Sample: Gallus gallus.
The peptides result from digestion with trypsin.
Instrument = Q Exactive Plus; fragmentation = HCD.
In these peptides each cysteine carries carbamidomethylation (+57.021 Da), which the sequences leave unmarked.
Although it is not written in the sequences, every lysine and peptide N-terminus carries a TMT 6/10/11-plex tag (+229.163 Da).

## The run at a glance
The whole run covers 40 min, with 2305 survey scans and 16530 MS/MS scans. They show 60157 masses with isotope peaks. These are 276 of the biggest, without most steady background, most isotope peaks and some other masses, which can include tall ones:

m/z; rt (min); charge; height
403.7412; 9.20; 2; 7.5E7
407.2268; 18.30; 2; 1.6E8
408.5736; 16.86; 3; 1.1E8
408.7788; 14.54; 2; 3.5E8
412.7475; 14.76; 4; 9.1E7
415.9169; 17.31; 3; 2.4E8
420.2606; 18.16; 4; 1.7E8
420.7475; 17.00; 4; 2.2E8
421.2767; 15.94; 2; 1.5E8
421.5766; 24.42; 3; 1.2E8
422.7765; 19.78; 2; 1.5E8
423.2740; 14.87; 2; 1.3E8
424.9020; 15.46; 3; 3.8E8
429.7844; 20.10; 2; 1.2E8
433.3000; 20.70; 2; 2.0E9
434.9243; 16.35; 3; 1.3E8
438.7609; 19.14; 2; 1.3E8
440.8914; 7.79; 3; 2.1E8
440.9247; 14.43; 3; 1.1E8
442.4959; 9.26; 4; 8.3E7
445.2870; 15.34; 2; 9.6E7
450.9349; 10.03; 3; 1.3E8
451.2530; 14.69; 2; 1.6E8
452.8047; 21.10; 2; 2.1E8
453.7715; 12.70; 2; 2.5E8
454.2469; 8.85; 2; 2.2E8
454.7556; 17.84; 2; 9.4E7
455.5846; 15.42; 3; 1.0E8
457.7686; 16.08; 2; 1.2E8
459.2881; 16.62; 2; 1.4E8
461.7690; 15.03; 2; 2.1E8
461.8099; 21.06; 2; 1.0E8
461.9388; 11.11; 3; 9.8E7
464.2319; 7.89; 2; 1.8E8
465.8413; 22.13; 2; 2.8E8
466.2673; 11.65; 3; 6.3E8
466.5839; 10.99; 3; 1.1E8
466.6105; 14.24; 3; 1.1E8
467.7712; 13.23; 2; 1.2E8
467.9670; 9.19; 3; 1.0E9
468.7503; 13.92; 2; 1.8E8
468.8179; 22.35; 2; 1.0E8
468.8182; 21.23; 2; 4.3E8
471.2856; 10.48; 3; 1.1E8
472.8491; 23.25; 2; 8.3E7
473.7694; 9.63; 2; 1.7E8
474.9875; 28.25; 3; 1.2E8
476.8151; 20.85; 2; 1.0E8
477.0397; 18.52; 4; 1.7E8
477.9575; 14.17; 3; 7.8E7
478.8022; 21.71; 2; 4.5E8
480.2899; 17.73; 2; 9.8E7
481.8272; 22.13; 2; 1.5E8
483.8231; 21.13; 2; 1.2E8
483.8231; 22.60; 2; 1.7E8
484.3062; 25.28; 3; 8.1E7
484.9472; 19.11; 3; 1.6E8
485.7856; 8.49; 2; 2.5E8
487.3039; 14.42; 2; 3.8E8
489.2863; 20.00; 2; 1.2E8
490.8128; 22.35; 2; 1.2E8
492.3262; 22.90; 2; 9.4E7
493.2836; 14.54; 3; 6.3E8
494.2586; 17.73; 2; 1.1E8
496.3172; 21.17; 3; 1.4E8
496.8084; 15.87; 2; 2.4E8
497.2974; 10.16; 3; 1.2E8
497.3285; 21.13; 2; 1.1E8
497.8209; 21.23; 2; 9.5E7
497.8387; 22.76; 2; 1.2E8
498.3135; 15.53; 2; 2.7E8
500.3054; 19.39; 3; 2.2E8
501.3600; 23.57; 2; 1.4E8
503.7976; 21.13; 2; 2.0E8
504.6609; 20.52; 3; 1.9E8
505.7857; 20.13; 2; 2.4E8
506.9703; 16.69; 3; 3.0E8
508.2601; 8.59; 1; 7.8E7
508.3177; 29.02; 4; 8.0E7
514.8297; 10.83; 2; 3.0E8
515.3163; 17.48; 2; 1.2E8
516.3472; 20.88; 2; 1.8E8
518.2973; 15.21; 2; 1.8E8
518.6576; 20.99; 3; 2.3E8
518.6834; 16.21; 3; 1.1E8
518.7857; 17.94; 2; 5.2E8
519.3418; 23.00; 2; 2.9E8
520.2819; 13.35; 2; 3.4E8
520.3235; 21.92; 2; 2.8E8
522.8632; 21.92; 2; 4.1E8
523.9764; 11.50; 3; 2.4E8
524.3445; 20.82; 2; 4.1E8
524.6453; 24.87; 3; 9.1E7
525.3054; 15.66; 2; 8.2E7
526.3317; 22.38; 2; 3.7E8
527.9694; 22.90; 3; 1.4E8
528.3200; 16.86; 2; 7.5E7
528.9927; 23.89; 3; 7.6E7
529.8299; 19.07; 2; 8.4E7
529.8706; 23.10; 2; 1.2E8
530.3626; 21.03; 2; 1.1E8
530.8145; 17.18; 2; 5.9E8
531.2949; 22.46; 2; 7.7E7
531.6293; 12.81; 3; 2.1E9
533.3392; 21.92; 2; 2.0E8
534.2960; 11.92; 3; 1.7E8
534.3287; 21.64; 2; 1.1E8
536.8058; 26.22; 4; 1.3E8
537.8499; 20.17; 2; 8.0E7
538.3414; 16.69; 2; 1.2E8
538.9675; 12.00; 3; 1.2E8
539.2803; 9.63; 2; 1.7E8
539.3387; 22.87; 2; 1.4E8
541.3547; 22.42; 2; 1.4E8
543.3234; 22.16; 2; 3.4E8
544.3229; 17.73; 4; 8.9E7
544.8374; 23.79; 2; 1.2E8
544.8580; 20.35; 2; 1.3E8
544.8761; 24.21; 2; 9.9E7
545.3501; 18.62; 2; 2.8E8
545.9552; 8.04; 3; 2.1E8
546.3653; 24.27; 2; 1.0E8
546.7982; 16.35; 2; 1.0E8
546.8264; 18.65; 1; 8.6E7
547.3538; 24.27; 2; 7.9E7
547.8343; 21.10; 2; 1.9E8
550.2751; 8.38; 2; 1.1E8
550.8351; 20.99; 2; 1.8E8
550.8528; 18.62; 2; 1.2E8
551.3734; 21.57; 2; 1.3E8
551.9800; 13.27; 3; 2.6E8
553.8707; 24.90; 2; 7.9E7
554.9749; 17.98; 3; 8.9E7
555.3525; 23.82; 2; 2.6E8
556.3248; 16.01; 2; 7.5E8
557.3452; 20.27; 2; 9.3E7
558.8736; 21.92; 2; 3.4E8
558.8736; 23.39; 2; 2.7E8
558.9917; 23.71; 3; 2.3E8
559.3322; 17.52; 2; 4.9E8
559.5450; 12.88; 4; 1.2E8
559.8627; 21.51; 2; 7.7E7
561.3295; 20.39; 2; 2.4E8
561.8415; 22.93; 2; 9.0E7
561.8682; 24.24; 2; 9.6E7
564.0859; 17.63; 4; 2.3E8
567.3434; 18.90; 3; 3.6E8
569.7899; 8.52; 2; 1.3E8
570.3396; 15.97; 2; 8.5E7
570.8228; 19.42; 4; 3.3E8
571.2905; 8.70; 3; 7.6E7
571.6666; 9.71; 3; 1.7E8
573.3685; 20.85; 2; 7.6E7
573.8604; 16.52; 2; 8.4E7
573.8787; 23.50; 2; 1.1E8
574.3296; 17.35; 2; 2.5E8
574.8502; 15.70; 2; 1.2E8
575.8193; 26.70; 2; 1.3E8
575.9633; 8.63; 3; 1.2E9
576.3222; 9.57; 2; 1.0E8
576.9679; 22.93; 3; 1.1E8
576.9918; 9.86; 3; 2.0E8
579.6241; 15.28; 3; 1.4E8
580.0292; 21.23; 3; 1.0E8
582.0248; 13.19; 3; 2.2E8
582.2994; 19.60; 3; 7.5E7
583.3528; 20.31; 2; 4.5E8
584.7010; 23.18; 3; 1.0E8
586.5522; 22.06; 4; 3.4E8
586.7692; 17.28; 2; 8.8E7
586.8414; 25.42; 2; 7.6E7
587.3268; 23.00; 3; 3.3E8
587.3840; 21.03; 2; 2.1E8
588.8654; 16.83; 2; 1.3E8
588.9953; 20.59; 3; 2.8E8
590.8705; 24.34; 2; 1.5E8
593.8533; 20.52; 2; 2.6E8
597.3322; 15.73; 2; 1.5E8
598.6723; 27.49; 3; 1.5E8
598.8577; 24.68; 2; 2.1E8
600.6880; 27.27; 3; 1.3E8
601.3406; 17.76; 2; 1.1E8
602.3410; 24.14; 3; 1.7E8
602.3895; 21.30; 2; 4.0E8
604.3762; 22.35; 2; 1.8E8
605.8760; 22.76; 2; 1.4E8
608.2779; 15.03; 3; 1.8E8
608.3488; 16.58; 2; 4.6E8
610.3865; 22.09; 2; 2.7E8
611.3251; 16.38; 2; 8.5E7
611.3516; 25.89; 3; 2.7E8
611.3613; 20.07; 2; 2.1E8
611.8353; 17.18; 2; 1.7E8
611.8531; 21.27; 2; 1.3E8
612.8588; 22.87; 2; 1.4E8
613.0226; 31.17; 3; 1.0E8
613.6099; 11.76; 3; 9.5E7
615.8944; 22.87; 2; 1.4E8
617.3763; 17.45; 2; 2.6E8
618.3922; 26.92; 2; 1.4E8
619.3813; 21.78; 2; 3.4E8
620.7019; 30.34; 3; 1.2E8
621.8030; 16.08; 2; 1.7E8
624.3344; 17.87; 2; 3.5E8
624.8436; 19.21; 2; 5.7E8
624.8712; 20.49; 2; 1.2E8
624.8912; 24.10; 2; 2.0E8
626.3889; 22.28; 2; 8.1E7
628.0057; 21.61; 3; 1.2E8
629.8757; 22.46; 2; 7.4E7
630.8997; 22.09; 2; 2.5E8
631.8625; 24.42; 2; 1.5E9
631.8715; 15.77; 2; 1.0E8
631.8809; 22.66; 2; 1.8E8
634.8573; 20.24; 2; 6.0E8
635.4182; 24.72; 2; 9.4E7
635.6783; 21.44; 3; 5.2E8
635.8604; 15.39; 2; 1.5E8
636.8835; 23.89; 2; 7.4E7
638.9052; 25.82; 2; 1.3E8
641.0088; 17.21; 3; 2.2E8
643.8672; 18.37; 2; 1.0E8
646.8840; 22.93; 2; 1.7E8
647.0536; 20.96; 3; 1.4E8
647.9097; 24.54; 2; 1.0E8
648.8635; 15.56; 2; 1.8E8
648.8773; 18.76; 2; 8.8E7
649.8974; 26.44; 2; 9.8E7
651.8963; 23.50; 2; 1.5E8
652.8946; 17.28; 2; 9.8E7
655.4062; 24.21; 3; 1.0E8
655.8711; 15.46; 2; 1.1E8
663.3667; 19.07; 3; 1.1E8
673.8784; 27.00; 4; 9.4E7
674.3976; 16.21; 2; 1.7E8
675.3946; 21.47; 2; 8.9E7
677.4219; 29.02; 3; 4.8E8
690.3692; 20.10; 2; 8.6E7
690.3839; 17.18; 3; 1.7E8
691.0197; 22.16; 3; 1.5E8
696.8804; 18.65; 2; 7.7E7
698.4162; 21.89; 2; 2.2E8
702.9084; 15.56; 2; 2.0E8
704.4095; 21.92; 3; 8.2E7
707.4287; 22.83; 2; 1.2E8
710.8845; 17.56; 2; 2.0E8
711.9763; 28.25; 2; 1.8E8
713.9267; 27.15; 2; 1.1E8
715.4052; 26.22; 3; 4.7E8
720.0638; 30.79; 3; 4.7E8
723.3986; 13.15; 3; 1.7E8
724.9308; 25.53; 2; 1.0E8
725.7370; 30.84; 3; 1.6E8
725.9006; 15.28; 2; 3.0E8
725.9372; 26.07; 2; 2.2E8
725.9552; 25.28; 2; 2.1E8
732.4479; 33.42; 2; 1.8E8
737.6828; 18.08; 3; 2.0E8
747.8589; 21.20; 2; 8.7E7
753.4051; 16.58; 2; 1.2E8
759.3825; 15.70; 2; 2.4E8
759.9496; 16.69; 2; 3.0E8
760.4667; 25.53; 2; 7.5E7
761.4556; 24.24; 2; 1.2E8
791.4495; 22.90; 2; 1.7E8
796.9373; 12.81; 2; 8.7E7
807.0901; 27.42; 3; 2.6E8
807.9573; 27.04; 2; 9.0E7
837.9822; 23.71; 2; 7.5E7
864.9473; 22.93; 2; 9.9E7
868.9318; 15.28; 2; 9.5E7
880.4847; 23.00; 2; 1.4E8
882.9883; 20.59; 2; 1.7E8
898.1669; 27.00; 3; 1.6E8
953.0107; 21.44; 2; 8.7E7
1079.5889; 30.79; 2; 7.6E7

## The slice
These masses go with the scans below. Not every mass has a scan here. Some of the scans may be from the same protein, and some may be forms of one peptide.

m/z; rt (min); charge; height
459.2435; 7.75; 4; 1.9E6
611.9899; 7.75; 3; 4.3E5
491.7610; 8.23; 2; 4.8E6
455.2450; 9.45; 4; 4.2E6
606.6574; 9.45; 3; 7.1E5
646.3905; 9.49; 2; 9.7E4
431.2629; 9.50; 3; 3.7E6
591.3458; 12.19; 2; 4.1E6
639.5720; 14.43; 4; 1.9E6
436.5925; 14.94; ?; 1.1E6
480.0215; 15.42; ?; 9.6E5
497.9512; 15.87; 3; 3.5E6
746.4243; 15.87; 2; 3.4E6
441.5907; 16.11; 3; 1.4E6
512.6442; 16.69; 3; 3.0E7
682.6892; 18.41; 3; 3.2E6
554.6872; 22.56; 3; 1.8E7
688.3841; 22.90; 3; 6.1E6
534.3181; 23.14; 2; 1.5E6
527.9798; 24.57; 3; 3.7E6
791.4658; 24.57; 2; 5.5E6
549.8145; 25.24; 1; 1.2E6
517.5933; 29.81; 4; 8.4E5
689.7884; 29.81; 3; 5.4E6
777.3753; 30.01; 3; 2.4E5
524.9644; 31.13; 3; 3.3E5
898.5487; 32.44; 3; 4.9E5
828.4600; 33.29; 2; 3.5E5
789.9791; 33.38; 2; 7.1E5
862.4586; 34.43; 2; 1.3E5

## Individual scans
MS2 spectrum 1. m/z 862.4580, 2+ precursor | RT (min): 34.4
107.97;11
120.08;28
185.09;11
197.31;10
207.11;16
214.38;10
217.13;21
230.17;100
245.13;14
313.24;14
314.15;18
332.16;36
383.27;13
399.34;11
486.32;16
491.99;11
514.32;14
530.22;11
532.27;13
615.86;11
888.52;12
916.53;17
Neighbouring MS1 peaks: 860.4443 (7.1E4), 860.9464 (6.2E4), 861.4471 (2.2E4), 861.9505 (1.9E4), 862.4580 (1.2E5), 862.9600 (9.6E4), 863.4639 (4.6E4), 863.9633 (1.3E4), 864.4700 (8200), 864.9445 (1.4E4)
Labelled peaks: none made
Best match: no reliable match

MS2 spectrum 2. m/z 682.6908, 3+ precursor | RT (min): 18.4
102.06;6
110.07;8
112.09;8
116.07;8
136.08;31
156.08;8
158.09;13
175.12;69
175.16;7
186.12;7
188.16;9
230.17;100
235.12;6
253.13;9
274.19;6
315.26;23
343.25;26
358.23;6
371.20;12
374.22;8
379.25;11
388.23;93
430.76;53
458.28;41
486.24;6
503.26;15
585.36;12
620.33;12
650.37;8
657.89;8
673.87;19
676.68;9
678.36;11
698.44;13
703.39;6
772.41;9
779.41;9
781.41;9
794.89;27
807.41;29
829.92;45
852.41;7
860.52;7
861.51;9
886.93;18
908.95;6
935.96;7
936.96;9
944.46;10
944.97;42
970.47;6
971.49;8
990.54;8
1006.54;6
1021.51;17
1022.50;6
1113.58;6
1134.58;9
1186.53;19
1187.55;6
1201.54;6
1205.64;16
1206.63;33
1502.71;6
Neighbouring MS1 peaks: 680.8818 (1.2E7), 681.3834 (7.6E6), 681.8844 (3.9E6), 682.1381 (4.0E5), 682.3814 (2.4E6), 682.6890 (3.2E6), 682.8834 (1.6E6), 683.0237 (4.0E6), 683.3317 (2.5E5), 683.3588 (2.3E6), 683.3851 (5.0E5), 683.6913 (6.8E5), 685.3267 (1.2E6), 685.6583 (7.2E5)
Labelled peaks: 102.06 (Imm-E) | 112.09 (Imm-R-NH3) | 136.08 (Imm-Y) | 158.09 (y1-NH3) | 175.12 (y1) | 230.17 (intact tag) | 274.19 (y2) | 315.26 (a1) | 343.25 (b1) | 371.20 (y3-NH3) | 388.23 (y3) | 430.76 (y5++) | 458.28 (b2) | 503.26 (y4) | 620.33 (y8++) | 650.37 (a4) | 676.68 (p-H2O+++) | 678.36 (b4) | 772.41 (b9++) | 779.41 (a5) | 794.89 (y11++) | 807.41 (b5) | 829.92 (b10++) | 852.41 (y12++) | 860.52 (y5) | 886.93 (b11++) | 970.47 (b6)
Best match: LDYGEYTDKN[Deamidated]NVR - confident, 99%

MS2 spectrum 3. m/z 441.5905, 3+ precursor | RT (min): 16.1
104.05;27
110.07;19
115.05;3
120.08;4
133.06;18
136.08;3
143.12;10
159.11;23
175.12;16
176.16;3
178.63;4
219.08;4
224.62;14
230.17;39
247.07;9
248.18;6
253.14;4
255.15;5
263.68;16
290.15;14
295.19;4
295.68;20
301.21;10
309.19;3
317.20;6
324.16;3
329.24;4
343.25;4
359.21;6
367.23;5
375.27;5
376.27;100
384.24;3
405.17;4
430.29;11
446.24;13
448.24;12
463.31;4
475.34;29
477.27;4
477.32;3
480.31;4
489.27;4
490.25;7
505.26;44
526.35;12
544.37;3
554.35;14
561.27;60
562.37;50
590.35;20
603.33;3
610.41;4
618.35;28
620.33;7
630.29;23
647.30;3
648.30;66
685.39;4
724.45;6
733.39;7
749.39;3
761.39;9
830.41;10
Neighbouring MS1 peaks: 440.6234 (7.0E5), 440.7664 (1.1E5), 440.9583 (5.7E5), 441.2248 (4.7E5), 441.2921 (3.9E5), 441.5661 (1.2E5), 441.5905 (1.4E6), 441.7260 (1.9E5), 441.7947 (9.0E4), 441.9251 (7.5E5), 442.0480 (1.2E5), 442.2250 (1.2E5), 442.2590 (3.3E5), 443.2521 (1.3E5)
Labelled peaks: 230.17 (intact tag) | 317.20 (b1) | 376.27 (y1) | 446.24 (b2) | 475.34 (y2) | 561.27 (b3) | 562.37 (y3) | 630.29 (b4-H2O) | 648.30 (b4) | 733.39 (a5) | 761.39 (b5) | 830.41 (b6-H2O)
Best match: SEDSLSVK - confident, 99%

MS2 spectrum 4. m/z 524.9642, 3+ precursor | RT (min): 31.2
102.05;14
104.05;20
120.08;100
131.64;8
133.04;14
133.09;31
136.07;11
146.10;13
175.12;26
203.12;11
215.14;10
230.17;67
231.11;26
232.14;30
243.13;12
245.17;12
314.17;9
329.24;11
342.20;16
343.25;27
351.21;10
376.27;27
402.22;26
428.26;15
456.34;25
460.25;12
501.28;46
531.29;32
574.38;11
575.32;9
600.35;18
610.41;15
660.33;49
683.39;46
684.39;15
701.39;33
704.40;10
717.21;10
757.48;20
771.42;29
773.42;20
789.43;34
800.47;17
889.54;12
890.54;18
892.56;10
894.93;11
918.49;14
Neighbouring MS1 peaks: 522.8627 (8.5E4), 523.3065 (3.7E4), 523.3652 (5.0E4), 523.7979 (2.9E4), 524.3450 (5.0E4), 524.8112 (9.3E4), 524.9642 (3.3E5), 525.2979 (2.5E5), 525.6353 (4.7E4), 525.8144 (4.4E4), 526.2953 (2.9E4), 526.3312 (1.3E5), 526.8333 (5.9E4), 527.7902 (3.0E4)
Labelled peaks: 102.05 (Imm-E) | 175.12 (y1) | 230.17 (intact tag) | 232.14 (y2) | 314.17 (int(DVV)) | 402.22 (b2) | 460.25 (y4) | 501.28 (b3) | 531.29 (y5) | 600.35 (b4) | 660.33 (y6) | 683.39 (b5-H2O) | 701.39 (b5) | 773.42 (y7) | 800.47 (b6)
Best match: GDVVTVIEAVEGR - confident, 99%

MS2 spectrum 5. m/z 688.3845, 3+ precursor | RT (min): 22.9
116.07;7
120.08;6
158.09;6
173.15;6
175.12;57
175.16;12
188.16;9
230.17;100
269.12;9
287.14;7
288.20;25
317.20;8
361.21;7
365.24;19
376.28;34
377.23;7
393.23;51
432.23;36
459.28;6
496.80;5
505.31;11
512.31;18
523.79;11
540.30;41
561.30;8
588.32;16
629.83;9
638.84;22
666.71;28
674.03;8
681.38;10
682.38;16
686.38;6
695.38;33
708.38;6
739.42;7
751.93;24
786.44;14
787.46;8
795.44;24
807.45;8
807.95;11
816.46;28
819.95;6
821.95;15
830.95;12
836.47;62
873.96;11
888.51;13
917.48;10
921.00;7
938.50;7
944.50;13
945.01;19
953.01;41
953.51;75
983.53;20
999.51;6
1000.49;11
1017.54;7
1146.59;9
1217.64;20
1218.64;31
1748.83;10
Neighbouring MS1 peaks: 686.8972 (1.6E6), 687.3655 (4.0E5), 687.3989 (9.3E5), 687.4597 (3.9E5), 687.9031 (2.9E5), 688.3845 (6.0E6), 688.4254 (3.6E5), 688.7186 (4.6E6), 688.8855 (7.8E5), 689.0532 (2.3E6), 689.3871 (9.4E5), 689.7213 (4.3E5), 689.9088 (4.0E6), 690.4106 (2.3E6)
Labelled peaks: 158.09 (y1-NH3) | 175.12 (y1) | 230.17 (intact tag) | 287.14 (y2-NH3) | 317.20 (b1) | 432.23 (b2) | 459.28 (b4++) | 523.79 (b5++) | 561.30 (y5) | 588.32 (b6++) | 629.83 (b7-H2O++) | 638.84 (b7++) | 682.38 (p-H2O+++) | 686.38 (b8-H2O++) | 695.38 (b8++) | 751.93 (b9++) | 786.44 (b10-H2O++) | 787.46 (y7) | 795.44 (b10++) | 807.45 (y12-H2O++) | 807.95 (y12-NH3++) | 816.46 (y12++) | 821.95 (b11-H2O++) | 830.95 (b11++) | 873.96 (y13++) | 888.51 (y8) | 945.01 (b13++) | 1017.54 (y9) | 1146.59 (y10)
Best match: SDQKEETLLSAVER - confident, 99%

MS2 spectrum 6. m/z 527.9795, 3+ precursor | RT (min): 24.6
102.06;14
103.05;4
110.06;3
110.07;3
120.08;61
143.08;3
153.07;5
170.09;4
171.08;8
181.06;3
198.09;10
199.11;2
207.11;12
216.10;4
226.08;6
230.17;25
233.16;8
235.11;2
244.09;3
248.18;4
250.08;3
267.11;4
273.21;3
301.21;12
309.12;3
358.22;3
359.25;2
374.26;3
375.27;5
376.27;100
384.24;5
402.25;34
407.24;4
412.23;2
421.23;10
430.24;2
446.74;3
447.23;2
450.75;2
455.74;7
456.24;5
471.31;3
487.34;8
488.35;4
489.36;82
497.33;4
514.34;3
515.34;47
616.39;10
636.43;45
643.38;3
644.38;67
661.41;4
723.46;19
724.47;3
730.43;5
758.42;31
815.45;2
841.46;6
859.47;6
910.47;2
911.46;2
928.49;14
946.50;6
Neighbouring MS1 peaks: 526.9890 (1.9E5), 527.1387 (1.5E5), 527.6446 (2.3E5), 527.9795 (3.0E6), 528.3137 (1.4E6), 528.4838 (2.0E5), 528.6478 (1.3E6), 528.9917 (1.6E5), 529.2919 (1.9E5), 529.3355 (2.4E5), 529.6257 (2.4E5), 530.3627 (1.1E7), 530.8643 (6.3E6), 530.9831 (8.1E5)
Labelled peaks: 102.06 (Imm-E) | 120.08 (Imm-F) | 198.09 (int(NT-H2O)) | 207.11 (int(SF-CO)) | 216.10 (int(NT)) | 226.08 (int(EN-H2O)) | 230.17 (intact tag) | 235.11 (int(SF)) | 244.09 (int(EN)) | 273.21 (a1) | 301.21 (b1) | 359.25 (y1-NH3) | 374.26 (a2) | 376.27 (y1) | 384.24 (b2-H2O) | 402.25 (b2) | 487.34 (a3) | 489.36 (y2) | 497.33 (b3-H2O) | 515.34 (b3) | 616.39 (a4) | 636.43 (y3) | 644.38 (b4) | 723.46 (y4) | 730.43 (a5) | 758.42 (b5) | 841.46 (b6-H2O) | 859.47 (b6) | 928.49 (b7-H2O) | 946.50 (b7)
Best match: ATLENTSFIK - confident, 99%

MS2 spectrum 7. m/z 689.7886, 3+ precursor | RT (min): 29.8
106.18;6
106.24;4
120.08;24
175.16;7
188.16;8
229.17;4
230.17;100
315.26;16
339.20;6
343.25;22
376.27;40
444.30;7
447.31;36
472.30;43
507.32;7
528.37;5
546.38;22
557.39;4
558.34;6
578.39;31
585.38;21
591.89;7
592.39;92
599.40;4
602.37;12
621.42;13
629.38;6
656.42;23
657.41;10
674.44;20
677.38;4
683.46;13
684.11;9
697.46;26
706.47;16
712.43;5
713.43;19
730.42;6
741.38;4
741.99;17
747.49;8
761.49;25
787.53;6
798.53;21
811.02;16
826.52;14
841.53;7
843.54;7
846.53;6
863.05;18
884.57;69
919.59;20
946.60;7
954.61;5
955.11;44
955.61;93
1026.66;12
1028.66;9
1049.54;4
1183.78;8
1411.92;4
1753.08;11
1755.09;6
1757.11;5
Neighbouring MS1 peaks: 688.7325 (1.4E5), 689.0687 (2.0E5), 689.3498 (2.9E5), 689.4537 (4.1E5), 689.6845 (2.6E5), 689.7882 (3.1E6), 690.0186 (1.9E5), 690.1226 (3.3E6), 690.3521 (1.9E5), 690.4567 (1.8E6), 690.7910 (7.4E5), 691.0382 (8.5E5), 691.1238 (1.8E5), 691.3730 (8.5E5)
Labelled peaks: 230.17 (intact tag) | 315.26 (a1) | 339.20 (int(PLQ)) | 343.25 (b1) | 376.27 (y1) | 444.30 (a2) | 447.31 (y2) | 472.30 (b2) | 528.37 (y3-H2O) | 546.38 (y3) | 557.39 (a3) | 585.38 (b3) | 592.39 (b7++) | 599.40 (int(AGLK)) | 621.42 (y7++) | 656.42 (b4) | 657.41 (y4-NH3) | 674.44 (y4) | 684.11 (p-NH3+++) | 697.46 (b9++) | 706.47 (y9++) | 713.43 (b5) | 741.99 (y10++) | 761.49 (b10++) | 787.53 (y5) | 798.53 (y11++) | 811.02 (b11++) | 826.52 (b6) | 846.53 (b12++) | 863.05 (y12++) | 884.57 (y6) | 1183.78 (b7) | 1411.92 (y9)
Best match: LELAGLKPLQVAK - confident, 99%

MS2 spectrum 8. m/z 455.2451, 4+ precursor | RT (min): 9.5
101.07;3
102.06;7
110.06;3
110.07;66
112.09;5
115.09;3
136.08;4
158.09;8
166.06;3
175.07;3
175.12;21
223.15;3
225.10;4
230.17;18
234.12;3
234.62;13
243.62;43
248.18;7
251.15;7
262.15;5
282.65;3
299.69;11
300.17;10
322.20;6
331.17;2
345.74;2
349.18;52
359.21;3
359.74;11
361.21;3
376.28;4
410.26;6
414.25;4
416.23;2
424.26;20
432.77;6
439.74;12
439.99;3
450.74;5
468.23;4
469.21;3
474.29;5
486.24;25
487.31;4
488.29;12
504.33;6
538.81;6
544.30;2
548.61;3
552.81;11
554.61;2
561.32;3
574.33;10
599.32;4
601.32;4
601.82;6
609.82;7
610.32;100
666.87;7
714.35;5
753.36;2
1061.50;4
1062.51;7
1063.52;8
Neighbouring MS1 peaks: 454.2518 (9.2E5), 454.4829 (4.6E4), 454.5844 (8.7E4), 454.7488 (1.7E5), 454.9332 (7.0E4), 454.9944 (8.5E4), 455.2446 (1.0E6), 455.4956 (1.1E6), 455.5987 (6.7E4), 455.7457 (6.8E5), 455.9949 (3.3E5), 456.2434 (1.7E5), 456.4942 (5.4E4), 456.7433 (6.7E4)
Labelled peaks: 101.07 (Imm-Q) | 102.06 (Imm-E) | 110.07 (Imm-H) | 112.09 (Imm-R-NH3) | 158.09 (y1-NH3) | 175.07 (int(SS)) | 175.12 (y1) | 223.15 (int(LH-CO)) | 225.10 (int(HS)) | 230.17 (intact tag) | 234.62 (y4-H2O++) | 243.62 (y4++) | 251.15 (int(LH)) | 262.15 (y2) | 300.17 (y5++) | 331.17 (y3-H2O) | 349.18 (y3) | 359.74 (b2++) | 361.21 (b1) | 424.26 (b3++) | 450.74 (p-H2O++++) | 468.23 (y4-H2O) | 469.21 (y4-NH3) | 486.24 (y4) | 487.31 (int(KE)) | 488.29 (b4++) | 544.30 (b5-NH3++) | 552.81 (b5++) | 599.32 (y5) | 601.32 (b6-H2O++) | 601.82 (b6-H2O++ 13C) | 610.32 (b6++) | 666.87 (b7++) | 714.35 (y6)
Best match: MKEQEDLHSSR - confident, 99%

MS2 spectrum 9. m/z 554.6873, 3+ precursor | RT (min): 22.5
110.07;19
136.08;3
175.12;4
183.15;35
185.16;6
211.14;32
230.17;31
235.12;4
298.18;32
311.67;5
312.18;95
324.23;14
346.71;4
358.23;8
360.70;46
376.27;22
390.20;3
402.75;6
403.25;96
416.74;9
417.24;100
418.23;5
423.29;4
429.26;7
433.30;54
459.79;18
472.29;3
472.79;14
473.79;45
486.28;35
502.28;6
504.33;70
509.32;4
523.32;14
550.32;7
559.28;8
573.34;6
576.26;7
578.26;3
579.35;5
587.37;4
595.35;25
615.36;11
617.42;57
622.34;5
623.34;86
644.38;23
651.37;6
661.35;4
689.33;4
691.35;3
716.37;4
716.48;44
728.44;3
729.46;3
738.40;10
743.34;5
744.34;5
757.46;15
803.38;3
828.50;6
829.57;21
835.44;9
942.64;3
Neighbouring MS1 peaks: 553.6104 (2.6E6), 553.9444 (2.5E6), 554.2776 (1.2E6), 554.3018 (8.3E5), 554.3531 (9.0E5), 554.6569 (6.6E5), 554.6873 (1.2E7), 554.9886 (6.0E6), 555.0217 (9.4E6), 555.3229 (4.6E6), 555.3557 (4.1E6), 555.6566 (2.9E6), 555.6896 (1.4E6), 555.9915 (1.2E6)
Labelled peaks: 110.07 (Imm-H) | 183.15 (int(PL-CO)) | 211.14 (int(PL)) | 230.17 (intact tag) | 235.12 (int(HP)) | 312.18 (b4++) | 324.23 (int(PLI)) | 358.23 (b1) | 360.70 (b5++) | 376.27 (y1) | 417.24 (b6++) | 423.29 (int(PLIV)) | 429.26 (b2) | 433.30 (y2) | 473.79 (b7++) | 486.28 (b3) | 504.33 (y3) | 523.32 (b8++) | 595.35 (a4) | 617.42 (y4) | 623.34 (b4) | 716.48 (y5) | 829.57 (y6)
Best match: QAGHPLIVLAGK - confident, 99%

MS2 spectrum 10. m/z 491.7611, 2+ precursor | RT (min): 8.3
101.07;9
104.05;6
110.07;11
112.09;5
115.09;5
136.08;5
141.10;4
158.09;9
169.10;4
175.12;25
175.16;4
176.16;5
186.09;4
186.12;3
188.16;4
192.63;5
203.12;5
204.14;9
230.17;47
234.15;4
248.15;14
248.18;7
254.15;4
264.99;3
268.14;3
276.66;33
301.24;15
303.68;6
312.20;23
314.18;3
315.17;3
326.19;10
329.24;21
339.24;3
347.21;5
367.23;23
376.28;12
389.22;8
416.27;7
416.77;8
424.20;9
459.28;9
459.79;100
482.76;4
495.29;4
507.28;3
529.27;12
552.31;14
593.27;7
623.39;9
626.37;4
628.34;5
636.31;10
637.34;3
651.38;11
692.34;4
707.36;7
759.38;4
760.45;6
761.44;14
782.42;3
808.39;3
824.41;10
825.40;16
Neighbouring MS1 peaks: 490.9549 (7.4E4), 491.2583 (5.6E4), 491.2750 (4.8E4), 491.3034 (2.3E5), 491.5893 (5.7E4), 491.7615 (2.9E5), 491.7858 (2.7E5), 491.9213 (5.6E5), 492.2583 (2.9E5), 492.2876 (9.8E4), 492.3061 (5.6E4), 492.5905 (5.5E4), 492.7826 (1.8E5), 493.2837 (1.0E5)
Labelled peaks: none made
Best match: none found

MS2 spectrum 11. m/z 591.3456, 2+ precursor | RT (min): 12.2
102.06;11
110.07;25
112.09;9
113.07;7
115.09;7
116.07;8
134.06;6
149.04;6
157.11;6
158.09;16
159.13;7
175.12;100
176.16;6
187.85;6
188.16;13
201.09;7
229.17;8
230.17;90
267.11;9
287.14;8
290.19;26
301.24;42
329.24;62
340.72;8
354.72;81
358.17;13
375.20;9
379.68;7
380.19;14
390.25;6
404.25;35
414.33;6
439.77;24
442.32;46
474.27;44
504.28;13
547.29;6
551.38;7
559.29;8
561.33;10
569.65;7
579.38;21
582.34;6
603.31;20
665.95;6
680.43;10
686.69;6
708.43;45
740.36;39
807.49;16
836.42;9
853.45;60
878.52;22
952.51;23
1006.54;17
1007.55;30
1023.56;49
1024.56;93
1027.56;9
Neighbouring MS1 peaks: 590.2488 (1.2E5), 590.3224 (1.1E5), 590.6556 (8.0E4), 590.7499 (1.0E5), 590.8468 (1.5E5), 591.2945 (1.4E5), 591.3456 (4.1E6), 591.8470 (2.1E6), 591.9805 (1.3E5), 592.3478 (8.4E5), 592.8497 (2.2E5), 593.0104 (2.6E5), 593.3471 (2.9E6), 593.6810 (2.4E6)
Labelled peaks: 102.06 (Imm-E) | 110.07 (Imm-H) | 112.09 (Imm-R-NH3) | 157.11 (y1-H2O) | 158.09 (y1-NH3) | 175.12 (y1) | 201.09 (int(AE)) | 230.17 (intact tag) | 267.11 (int(HE)) | 287.14 (y2-NH3) | 301.24 (a1) | 329.24 (b1) | 354.72 (b4++) | 358.17 (y3-NH3) | 375.20 (y3) | 380.19 (int(LHE)) | 404.25 (b5++) | 414.33 (a2) | 439.77 (b6++) | 442.32 (b2) | 474.27 (y4) | 504.28 (b7++) | 551.38 (a3) | 579.38 (b3) | 582.34 (p-H2O++) | 603.31 (y5) | 680.43 (a4) | 708.43 (b4) | 740.36 (y6) | 807.49 (b5) | 836.42 (y7-NH3) | 853.45 (y7) | 878.52 (b6)
Best match: VLHEVAER - confident, 99%

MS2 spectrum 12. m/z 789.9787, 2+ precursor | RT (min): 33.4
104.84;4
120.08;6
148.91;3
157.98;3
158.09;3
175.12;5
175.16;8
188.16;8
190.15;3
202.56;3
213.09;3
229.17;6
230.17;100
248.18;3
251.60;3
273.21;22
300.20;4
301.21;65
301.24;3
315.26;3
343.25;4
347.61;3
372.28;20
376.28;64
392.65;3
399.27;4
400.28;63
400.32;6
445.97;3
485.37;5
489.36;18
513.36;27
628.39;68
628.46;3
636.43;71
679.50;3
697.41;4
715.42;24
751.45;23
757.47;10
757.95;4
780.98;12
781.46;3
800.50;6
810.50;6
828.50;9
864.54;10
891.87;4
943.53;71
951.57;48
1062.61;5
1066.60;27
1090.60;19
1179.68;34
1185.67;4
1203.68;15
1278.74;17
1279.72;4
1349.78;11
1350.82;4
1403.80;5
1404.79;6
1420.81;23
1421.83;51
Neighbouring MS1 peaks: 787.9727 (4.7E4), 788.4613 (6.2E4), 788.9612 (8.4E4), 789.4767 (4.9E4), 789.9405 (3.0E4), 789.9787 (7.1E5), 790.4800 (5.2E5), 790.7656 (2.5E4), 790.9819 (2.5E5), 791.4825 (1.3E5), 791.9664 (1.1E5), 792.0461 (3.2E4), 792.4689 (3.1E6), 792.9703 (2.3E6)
Labelled peaks: 120.08 (Imm-F) | 230.17 (intact tag) | 273.21 (a1) | 301.21 (b1) | 372.28 (a2) | 376.28 (y1) | 400.28 (b2) | 485.37 (a3) | 489.36 (y2) | 513.36 (b3) | 628.39 (b4) | 636.43 (y3) | 715.42 (b5) | 751.45 (y4) | 780.98 (p-H2O++) | 781.46 (p-NH3++) | 828.50 (b6) | 864.54 (y5) | 943.53 (b7) | 951.57 (y6) | 1062.61 (a8) | 1066.60 (y7) | 1090.60 (b8) | 1179.68 (y8) | 1185.67 (b9-H2O) | 1203.68 (b9) | 1278.74 (y9)
Best match: AVIDSLDFLK - confident, 99%

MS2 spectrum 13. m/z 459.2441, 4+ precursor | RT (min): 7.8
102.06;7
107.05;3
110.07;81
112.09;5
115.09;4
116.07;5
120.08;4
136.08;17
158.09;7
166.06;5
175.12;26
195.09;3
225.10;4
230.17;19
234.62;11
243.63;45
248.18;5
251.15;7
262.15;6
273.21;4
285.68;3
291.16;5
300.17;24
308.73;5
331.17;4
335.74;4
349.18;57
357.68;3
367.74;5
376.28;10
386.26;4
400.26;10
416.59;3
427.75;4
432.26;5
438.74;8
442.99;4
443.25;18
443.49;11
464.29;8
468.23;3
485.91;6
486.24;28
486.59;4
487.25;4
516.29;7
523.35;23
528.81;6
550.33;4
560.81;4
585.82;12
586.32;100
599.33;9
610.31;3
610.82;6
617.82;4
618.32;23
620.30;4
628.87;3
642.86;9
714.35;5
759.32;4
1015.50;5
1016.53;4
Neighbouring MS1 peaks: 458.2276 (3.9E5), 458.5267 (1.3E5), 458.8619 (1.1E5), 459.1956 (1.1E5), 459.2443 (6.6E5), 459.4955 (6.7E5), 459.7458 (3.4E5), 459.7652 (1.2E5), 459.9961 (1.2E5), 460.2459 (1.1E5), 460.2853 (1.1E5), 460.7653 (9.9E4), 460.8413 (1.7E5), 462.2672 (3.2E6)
Against scan 8, this peptide measures about 16.00 Da heavier. The peaks in common include scan 8's y1, y2, y3, y4, y4++, y5 and y5++. Moved by the same mass, divided by the ion's charge: scan 8's b2++ to 367.74, b3++ to 432.26, b5++ to 560.81, b6++ to 618.32.
Labelled peaks: 102.06 (Imm-E) | 110.07 (Imm-H) | 112.09 (Imm-R-NH3) | 158.09 (y1-NH3) | 175.12 (y1) | 225.10 (int(HS)) | 230.17 (intact tag) | 234.62 (y4-H2O++) | 243.63 (y4++) | 251.15 (int(LH)) | 262.15 (y2) | 291.16 (y5-H2O++) | 300.17 (y5++) | 331.17 (y3-H2O) | 349.18 (y3) | 357.68 (y6++) | 367.74 (b2++) | 432.26 (b3++) | 443.25 (p-CH4SO++++) | 443.49 (p-CH4SO++++ 13C) | 468.23 (y4-H2O) | 486.24 (y4) | 486.59 (y10+++) | 560.81 (b5++) | 599.33 (y5) | 618.32 (b6++)
Best match: M[Oxidation]KEQEDLHSSR - confident, 99%

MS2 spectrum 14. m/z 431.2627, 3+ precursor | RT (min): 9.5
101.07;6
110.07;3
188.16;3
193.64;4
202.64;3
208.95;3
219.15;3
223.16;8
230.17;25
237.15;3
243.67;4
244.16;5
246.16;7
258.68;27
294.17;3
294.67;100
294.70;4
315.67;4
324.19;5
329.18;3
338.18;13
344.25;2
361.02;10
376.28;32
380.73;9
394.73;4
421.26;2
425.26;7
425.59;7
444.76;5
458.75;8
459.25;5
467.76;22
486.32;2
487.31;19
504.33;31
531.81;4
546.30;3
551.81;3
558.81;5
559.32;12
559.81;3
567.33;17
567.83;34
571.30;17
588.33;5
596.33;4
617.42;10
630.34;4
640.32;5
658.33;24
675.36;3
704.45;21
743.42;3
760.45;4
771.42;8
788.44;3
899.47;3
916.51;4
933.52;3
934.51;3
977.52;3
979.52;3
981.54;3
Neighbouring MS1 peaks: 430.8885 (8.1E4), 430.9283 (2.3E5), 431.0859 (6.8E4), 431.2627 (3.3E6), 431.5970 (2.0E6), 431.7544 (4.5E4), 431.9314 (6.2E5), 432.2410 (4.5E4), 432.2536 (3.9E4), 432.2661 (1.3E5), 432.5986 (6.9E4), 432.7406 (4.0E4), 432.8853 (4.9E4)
Labelled peaks: 101.07 (Imm-Q) | 193.64 (b1++) | 230.17 (intact tag) | 237.15 (b2++) | 244.16 (y2-NH3++) | 294.67 (b3++) | 329.18 (b4-H2O++) | 338.18 (b4++) | 376.28 (y1) | 394.73 (b5++) | 425.26 (p-H2O+++) | 425.59 (p-NH3+++) | 444.76 (y6-H2O++) | 458.75 (b6++) | 486.32 (y2-H2O) | 487.31 (y2-NH3) | 504.33 (y2) | 571.30 (b3-NH3) | 588.33 (b3) | 617.42 (y3) | 658.33 (b4-NH3) | 675.36 (b4) | 704.45 (y4) | 760.45 (a5) | 771.42 (b5-NH3) | 788.44 (b5) | 899.47 (b6-NH3) | 916.51 (b6)
Best match: RSDSLQK - confident, 99%

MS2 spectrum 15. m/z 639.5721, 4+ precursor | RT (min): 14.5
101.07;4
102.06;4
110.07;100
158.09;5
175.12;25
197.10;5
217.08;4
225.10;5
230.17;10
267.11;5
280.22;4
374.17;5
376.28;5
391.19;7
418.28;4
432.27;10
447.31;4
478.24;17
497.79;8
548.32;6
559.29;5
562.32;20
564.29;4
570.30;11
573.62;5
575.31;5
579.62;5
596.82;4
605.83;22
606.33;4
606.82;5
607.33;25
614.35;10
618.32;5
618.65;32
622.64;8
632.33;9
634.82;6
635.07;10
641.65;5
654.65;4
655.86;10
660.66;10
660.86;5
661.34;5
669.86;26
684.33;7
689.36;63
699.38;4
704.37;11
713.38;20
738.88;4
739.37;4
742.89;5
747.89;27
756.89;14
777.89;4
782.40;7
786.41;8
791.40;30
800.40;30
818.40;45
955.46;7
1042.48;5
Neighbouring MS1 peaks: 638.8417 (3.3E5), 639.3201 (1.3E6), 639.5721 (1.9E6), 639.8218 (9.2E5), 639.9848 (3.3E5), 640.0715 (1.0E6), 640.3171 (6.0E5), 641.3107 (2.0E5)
Labelled peaks: 101.07 (Imm-Q) | 102.06 (Imm-E) | 110.07 (Imm-H) | 158.09 (y1-NH3) | 175.12 (y1) | 197.10 (int(SH-CO)) | 217.08 (int(ES)) | 225.10 (int(SH)) | 230.17 (intact tag) | 267.11 (int(HE)) | 374.17 (y3-NH3) | 391.19 (y3) | 432.27 (b3++) | 478.24 (y9++) | 497.79 (b4++) | 562.32 (b5++) | 575.31 (y5) | 579.62 (b11+++) | 596.82 (b6-H2O++) | 605.83 (b6++) | 622.64 (b12+++) | 632.33 (y6) | 634.82 (p-H2O++++) | 635.07 (p-NH3++++) | 641.65 (b13+++) | 660.66 (b14+++) | 660.86 (b7-H2O++) | 661.34 (b7-NH3++) | 669.86 (b7++) | 684.33 (b15+++) | 689.36 (y7) | 704.37 (b8-H2O++) | 713.38 (b8++) | 747.89 (b9-H2O++) | 756.89 (b9++) | 791.40 (b10-H2O++) | 800.40 (b10++) | 818.40 (y8) | 955.46 (y9) | 1042.48 (y10)
Best match: KFEMESQSSSHEGGALSER via the M+1 peak - confident, 99%

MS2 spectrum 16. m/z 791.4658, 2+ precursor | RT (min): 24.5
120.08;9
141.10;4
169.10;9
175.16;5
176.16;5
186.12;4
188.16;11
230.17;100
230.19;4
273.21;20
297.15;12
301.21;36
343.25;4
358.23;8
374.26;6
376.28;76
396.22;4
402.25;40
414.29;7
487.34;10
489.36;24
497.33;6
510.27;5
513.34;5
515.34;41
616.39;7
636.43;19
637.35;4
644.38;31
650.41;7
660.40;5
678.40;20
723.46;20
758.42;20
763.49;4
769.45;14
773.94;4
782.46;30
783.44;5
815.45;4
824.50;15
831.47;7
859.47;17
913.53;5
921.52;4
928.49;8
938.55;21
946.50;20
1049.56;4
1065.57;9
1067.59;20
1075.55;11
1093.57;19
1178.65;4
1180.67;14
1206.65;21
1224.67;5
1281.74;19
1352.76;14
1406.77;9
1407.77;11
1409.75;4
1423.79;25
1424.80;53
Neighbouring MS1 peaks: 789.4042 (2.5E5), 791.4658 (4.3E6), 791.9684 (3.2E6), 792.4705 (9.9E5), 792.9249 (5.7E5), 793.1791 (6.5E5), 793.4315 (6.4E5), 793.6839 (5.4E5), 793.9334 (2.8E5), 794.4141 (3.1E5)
Same neutral mass as scan 6, at another charge and at about the same time. Shared peaks include scan 6's b4, b5, b6, b7, y1, y2, y3 and y4.
Labelled peaks: 120.08 (Imm-F) | 230.17 (intact tag) | 273.21 (a1) | 301.21 (b1) | 374.26 (a2) | 376.28 (y1) | 402.25 (b2) | 487.34 (a3) | 489.36 (y2) | 497.33 (b3-H2O) | 515.34 (b3) | 616.39 (a4) | 636.43 (y3) | 644.38 (b4) | 723.46 (y4) | 758.42 (b5) | 782.46 (p-H2O++) | 824.50 (y5) | 831.47 (a6) | 859.47 (b6) | 921.52 (y6-NH3) | 928.49 (b7-H2O) | 938.55 (y6) | 946.50 (b7) | 1067.59 (y7) | 1075.55 (b8-H2O) | 1093.57 (b8) | 1180.67 (y8) | 1206.65 (b9) | 1281.74 (y9)
Best match: ATLENTSFIK - confident, 99%

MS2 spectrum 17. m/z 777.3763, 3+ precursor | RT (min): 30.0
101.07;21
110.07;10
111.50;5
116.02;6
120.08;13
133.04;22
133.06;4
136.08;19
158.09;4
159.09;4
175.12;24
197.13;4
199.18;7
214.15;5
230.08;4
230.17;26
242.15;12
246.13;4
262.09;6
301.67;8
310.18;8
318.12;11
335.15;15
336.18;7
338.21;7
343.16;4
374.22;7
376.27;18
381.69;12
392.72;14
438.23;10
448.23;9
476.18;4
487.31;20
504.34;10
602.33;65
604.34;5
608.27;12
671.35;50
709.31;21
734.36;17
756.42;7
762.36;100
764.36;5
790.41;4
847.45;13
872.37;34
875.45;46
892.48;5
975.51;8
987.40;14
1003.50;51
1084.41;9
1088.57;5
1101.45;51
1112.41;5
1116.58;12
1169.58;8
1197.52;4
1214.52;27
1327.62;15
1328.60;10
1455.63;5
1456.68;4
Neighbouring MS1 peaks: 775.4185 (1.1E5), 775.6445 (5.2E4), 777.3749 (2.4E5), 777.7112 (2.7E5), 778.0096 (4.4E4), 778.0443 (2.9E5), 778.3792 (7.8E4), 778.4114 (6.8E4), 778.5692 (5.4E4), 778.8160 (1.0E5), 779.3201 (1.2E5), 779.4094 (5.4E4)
Labelled peaks: 101.07 (Imm-Q) | 133.04 (Imm-C(cam)) | 136.08 (Imm-Y) | 158.09 (y1-NH3) | 175.12 (y1) | 214.15 (int(IQ-CO)) | 230.08 (int(ND)) | 230.17 (intact tag) | 242.15 (int(IQ)) | 262.09 (int(TC)) | 318.12 (y2-NH3) | 335.15 (y2) | 343.16 (int(IND)) | 374.22 (b2) | 448.23 (y3) | 476.18 (int(SLDC)) | 487.31 (b3) | 602.33 (b4) | 608.27 (y4) | 709.31 (y5) | 762.36 (b5) | 847.45 (a6) | 872.37 (y6) | 875.45 (b6) | 975.51 (a7) | 987.40 (y7) | 1003.50 (b7) | 1084.41 (y8-NH3) | 1101.45 (y8) | 1116.58 (b8) | 1197.52 (y9-NH3) | 1214.52 (y9) | 1327.62 (y10)
Best match: GSLDCIQLINDYTCICR - confident, 99%

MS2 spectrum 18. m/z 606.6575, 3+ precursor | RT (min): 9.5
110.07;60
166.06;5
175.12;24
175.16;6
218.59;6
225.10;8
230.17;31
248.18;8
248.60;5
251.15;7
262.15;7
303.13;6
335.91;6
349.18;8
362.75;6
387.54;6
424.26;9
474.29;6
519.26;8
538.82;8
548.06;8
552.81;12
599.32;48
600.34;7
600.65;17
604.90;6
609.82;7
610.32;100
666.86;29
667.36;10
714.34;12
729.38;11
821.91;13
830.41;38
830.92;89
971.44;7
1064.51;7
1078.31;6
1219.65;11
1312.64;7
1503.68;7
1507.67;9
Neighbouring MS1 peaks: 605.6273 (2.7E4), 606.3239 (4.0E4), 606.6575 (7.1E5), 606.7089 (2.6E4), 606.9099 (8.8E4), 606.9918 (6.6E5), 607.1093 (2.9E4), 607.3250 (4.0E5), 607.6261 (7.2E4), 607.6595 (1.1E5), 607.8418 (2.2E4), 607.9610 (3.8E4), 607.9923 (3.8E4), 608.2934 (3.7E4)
The same neutral mass as scan 8, at another charge and at about the same time. The peaks in common include scan 8's b5++, b6++, b7++, y1, y2, y3, y5 and y6.
Labelled peaks: 110.07 (Imm-H) | 175.12 (y1) | 225.10 (int(HS)) | 230.17 (intact tag) | 251.15 (int(LH)) | 262.15 (y2) | 349.18 (y3) | 424.26 (b3++) | 552.81 (b5++) | 599.32 (y5) | 600.65 (p-H2O+++) | 610.32 (b6++) | 666.86 (b7++) | 714.34 (y6) | 729.38 (y10++) | 971.44 (y8) | 1219.65 (b6)
Best match: MKEQEDLHSSR - confident, 99%

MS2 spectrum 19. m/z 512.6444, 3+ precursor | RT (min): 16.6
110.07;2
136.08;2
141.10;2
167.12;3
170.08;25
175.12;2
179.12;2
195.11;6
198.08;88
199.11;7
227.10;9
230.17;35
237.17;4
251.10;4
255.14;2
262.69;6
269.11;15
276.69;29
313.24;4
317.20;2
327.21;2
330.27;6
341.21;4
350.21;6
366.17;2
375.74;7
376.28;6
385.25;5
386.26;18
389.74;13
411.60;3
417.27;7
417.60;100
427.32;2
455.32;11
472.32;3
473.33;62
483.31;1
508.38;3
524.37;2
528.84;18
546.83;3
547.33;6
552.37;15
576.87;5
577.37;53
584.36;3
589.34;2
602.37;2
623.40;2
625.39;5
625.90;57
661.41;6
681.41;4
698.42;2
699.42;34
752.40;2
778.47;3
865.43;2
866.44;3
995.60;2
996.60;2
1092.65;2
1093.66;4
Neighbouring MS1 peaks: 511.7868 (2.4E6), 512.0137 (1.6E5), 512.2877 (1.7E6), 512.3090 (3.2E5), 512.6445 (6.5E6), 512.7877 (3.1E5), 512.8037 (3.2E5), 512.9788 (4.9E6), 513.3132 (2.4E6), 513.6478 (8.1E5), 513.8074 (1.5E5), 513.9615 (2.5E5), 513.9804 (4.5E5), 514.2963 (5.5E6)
Labelled peaks: none made
Best match: not identified

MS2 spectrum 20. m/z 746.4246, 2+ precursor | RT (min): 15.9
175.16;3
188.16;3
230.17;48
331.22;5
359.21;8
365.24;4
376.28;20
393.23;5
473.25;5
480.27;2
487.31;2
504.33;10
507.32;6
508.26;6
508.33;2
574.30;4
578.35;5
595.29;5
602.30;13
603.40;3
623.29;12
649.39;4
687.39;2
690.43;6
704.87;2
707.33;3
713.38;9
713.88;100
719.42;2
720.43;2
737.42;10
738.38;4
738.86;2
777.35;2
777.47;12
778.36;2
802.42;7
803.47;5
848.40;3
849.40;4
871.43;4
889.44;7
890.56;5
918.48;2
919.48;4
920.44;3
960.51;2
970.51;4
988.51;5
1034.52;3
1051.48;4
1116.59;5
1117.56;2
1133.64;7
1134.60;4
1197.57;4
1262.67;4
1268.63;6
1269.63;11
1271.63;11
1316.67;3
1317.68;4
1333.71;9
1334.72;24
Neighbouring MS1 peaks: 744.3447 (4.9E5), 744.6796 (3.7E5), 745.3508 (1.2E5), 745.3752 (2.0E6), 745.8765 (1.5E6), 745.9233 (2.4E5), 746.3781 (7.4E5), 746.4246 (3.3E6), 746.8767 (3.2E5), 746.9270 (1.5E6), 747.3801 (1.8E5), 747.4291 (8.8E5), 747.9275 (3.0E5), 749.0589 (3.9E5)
Labelled peaks: 230.17 (intact tag) | 331.22 (a1) | 359.21 (b1) | 376.28 (y1) | 473.25 (b2) | 487.31 (y2-NH3) | 504.33 (y2) | 574.30 (a3) | 602.30 (b3) | 603.40 (y3) | 690.43 (y4) | 737.42 (p-H2O++) | 777.47 (y5) | 802.42 (b5) | 871.43 (b6-H2O) | 889.44 (b6) | 890.56 (y6) | 970.51 (b7-H2O) | 988.51 (b7) | 1116.59 (b8) | 1133.64 (y8)
Best match: ENELSSVQK - confident, 99%

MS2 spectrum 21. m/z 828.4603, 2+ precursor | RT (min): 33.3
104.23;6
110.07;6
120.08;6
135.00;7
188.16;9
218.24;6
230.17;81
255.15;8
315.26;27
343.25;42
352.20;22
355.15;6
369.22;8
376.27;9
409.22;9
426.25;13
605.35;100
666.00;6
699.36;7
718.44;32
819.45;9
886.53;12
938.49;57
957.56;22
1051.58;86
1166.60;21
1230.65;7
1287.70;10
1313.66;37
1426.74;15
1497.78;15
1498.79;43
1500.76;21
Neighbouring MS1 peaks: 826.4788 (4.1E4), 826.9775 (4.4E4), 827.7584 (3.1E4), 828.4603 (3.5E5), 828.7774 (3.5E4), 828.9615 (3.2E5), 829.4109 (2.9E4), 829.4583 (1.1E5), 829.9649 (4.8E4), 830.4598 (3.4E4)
Labelled peaks: 120.08 (Imm-F) | 230.17 (intact tag) | 255.15 (y2-NH3) | 315.26 (a1) | 343.25 (b1) | 352.20 (y3-NH3) | 369.22 (y3) | 409.22 (y4-NH3) | 426.25 (y4) | 605.35 (b3) | 699.36 (y6) | 718.44 (b4) | 819.45 (p-H2O++) | 886.53 (b6) | 938.49 (y9) | 957.56 (b7) | 1051.58 (y10) | 1166.60 (y11) | 1230.65 (b9) | 1287.70 (b10) | 1313.66 (y12)
Best match: LFDLPAALCGPPR - confident, 99%

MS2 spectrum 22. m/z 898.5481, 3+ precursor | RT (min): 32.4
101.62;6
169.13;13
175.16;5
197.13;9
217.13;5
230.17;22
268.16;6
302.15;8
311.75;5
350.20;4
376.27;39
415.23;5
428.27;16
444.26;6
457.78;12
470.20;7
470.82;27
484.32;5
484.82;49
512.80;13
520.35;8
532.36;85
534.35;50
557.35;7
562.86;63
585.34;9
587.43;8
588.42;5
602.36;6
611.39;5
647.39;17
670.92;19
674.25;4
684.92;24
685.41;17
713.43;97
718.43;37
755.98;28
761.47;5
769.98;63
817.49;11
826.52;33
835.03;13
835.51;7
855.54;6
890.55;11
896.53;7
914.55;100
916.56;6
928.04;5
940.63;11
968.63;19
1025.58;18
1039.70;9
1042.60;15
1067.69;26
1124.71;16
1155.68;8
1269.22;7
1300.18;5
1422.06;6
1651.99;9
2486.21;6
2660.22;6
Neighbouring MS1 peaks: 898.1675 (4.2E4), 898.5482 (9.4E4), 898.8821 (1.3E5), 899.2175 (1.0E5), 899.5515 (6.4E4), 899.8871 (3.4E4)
Labelled peaks: 169.13 (int(PV-CO)) | 197.13 (int(PV)) | 230.17 (intact tag) | 268.16 (int(PVA)) | 302.15 (int(GPF)) | 376.27 (y1) | 415.23 (int(PFGL)) | 428.27 (b4++) | 457.78 (y7++) | 484.82 (b5++) | 512.80 (y8-H2O++) | 532.36 (y3) | 534.35 (b6++) | 562.86 (b7++) | 587.43 (b1) | 611.39 (b8++) | 647.39 (y4) | 684.92 (b9++) | 713.43 (b10++) | 718.43 (y5) | 761.47 (b11-NH3++) | 769.98 (b11++) | 817.49 (y6) | 826.52 (b12++) | 855.54 (b4) | 890.55 (b13++) | 896.53 (y7-H2O) | 914.55 (y7) | 940.63 (a5) | 968.63 (b5) | 1039.70 (a6) | 1042.60 (y8) | 1067.69 (b6) | 1124.71 (b7) | 1155.68 (y9)
Best match: KGPNIVGPFGLLQPVADGVK - confident, 98%

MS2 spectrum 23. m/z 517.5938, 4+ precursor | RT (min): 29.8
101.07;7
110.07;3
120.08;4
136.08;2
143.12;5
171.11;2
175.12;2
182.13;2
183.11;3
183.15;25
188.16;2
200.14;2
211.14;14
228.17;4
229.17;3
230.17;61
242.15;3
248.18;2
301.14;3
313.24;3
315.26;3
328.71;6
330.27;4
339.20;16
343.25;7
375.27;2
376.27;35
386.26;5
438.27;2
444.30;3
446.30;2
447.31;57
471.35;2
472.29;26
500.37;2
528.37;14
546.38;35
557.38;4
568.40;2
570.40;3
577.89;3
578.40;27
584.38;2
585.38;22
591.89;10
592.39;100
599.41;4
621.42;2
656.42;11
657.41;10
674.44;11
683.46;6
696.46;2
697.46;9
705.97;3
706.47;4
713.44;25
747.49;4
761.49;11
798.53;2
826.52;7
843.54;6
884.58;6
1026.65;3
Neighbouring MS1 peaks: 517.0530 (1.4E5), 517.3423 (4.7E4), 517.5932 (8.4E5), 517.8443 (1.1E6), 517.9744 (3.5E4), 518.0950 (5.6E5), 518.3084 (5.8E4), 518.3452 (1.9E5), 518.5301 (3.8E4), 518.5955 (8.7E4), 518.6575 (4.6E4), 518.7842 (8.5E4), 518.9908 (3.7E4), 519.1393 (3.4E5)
Same neutral mass as scan 7, at another charge and at about the same time. The peaks in common include scan 7's y1, y2, y3, y4, y6, y7++, y9++ and y11++.
Labelled peaks: 101.07 (Imm-Q) | 143.12 (int(GL-CO)) | 171.11 (int(GL)) | 183.15 (int(PL-CO)) | 211.14 (int(PL)) | 230.17 (intact tag) | 242.15 (int(LQ)) | 315.26 (a1) | 339.20 (int(PLQ)) | 343.25 (b1) | 376.27 (y1) | 438.27 (int(PLQV)) | 444.30 (a2) | 447.31 (y2) | 471.35 (int(LK)) | 472.29 (b2) | 528.37 (y3-H2O) | 546.38 (y3) | 557.38 (a3) | 568.40 (int(LKP)) | 585.38 (b3) | 592.39 (b7++) | 599.41 (int(AGLK)) | 621.42 (y7++) | 656.42 (b4) | 657.41 (y4-NH3) | 674.44 (y4) | 697.46 (b9++) | 706.47 (y9++) | 713.44 (b5) | 761.49 (b10++) | 798.53 (y11++) | 826.52 (b6) | 884.58 (y6)
Best match: LELAGLKPLQVAK - confident, 99%

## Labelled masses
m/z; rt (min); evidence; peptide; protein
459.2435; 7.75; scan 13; M[Oxidation]KEQEDLHSSR; ARFGAP3
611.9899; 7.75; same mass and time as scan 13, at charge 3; M[Oxidation]KEQEDLHSSR; ARFGAP3
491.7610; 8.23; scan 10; unknown; -
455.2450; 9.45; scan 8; MKEQEDLHSSR; ARFGAP3
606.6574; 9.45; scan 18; MKEQEDLHSSR; ARFGAP3
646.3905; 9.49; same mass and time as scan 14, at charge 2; RSDSLQK; ACO1
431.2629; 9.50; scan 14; RSDSLQK; ACO1
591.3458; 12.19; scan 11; VLHEVAER; AKAP12
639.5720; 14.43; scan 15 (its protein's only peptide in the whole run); KFEMESQSSSHEGGALSER via the M+1 peak; TCF20 (rests on one peptide)
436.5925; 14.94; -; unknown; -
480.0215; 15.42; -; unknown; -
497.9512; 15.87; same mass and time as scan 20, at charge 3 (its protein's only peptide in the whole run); ENELSSVQK; SCYL2 (rests on one peptide)
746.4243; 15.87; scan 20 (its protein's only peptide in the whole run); ENELSSVQK; SCYL2 (rests on one peptide)
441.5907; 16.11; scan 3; SEDSLSVK; AKAP12
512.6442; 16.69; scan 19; unknown; -
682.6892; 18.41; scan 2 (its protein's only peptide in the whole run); LDYGEYTDKN[Deamidated]NVR; SSBP1 (rests on one peptide)
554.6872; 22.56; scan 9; QAGHPLIVLAGK; ACO1
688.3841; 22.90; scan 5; SDQKEETLLSAVER; TIMM21
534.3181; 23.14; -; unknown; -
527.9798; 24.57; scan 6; ATLENTSFIK; ARFGAP3
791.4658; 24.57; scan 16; ATLENTSFIK; ARFGAP3
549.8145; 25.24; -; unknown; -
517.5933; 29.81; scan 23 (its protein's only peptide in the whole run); LELAGLKPLQVAK; DCTN1 (rests on one peptide)
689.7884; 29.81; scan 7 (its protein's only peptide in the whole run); LELAGLKPLQVAK; DCTN1 (rests on one peptide)
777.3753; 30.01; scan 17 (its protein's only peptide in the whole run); GSLDCIQLINDYTCICR; NOTCH2 (rests on one peptide)
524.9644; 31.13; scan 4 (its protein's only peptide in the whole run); GDVVTVIEAVEGR; MATK (rests on one peptide)
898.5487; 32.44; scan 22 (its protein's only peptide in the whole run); KGPNIVGPFGLLQPVADGVK; MT-ND1 (rests on one peptide)
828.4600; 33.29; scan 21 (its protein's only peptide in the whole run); LFDLPAALCGPPR; WRAP53 (rests on one peptide)
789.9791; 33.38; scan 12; AVIDSLDFLK; SMG5
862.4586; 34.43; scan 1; unknown; -

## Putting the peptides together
- Scans 3 and 11: 2 peptides of A-kinase anchoring protein 12 (AKAP12, A0A8V0XQ88). These scans cover residues 995-1002 and 1162-1169 of its 1995 residues.
- Scans 6, 8, 13, 16 and 18: 2 peptides of ADP-ribosylation factor GTPase-activating protein 3 (ARFGAP3, A0A8V0YLF1). These scans cover residues 254-263 and 303-313 of its 568 residues.
- Scans 9 and 14: 2 peptides of Cytoplasmic aconitate hydratase (ACO1, Q90875). These scans cover residues 135-141 and 761-772 of its 889 residues.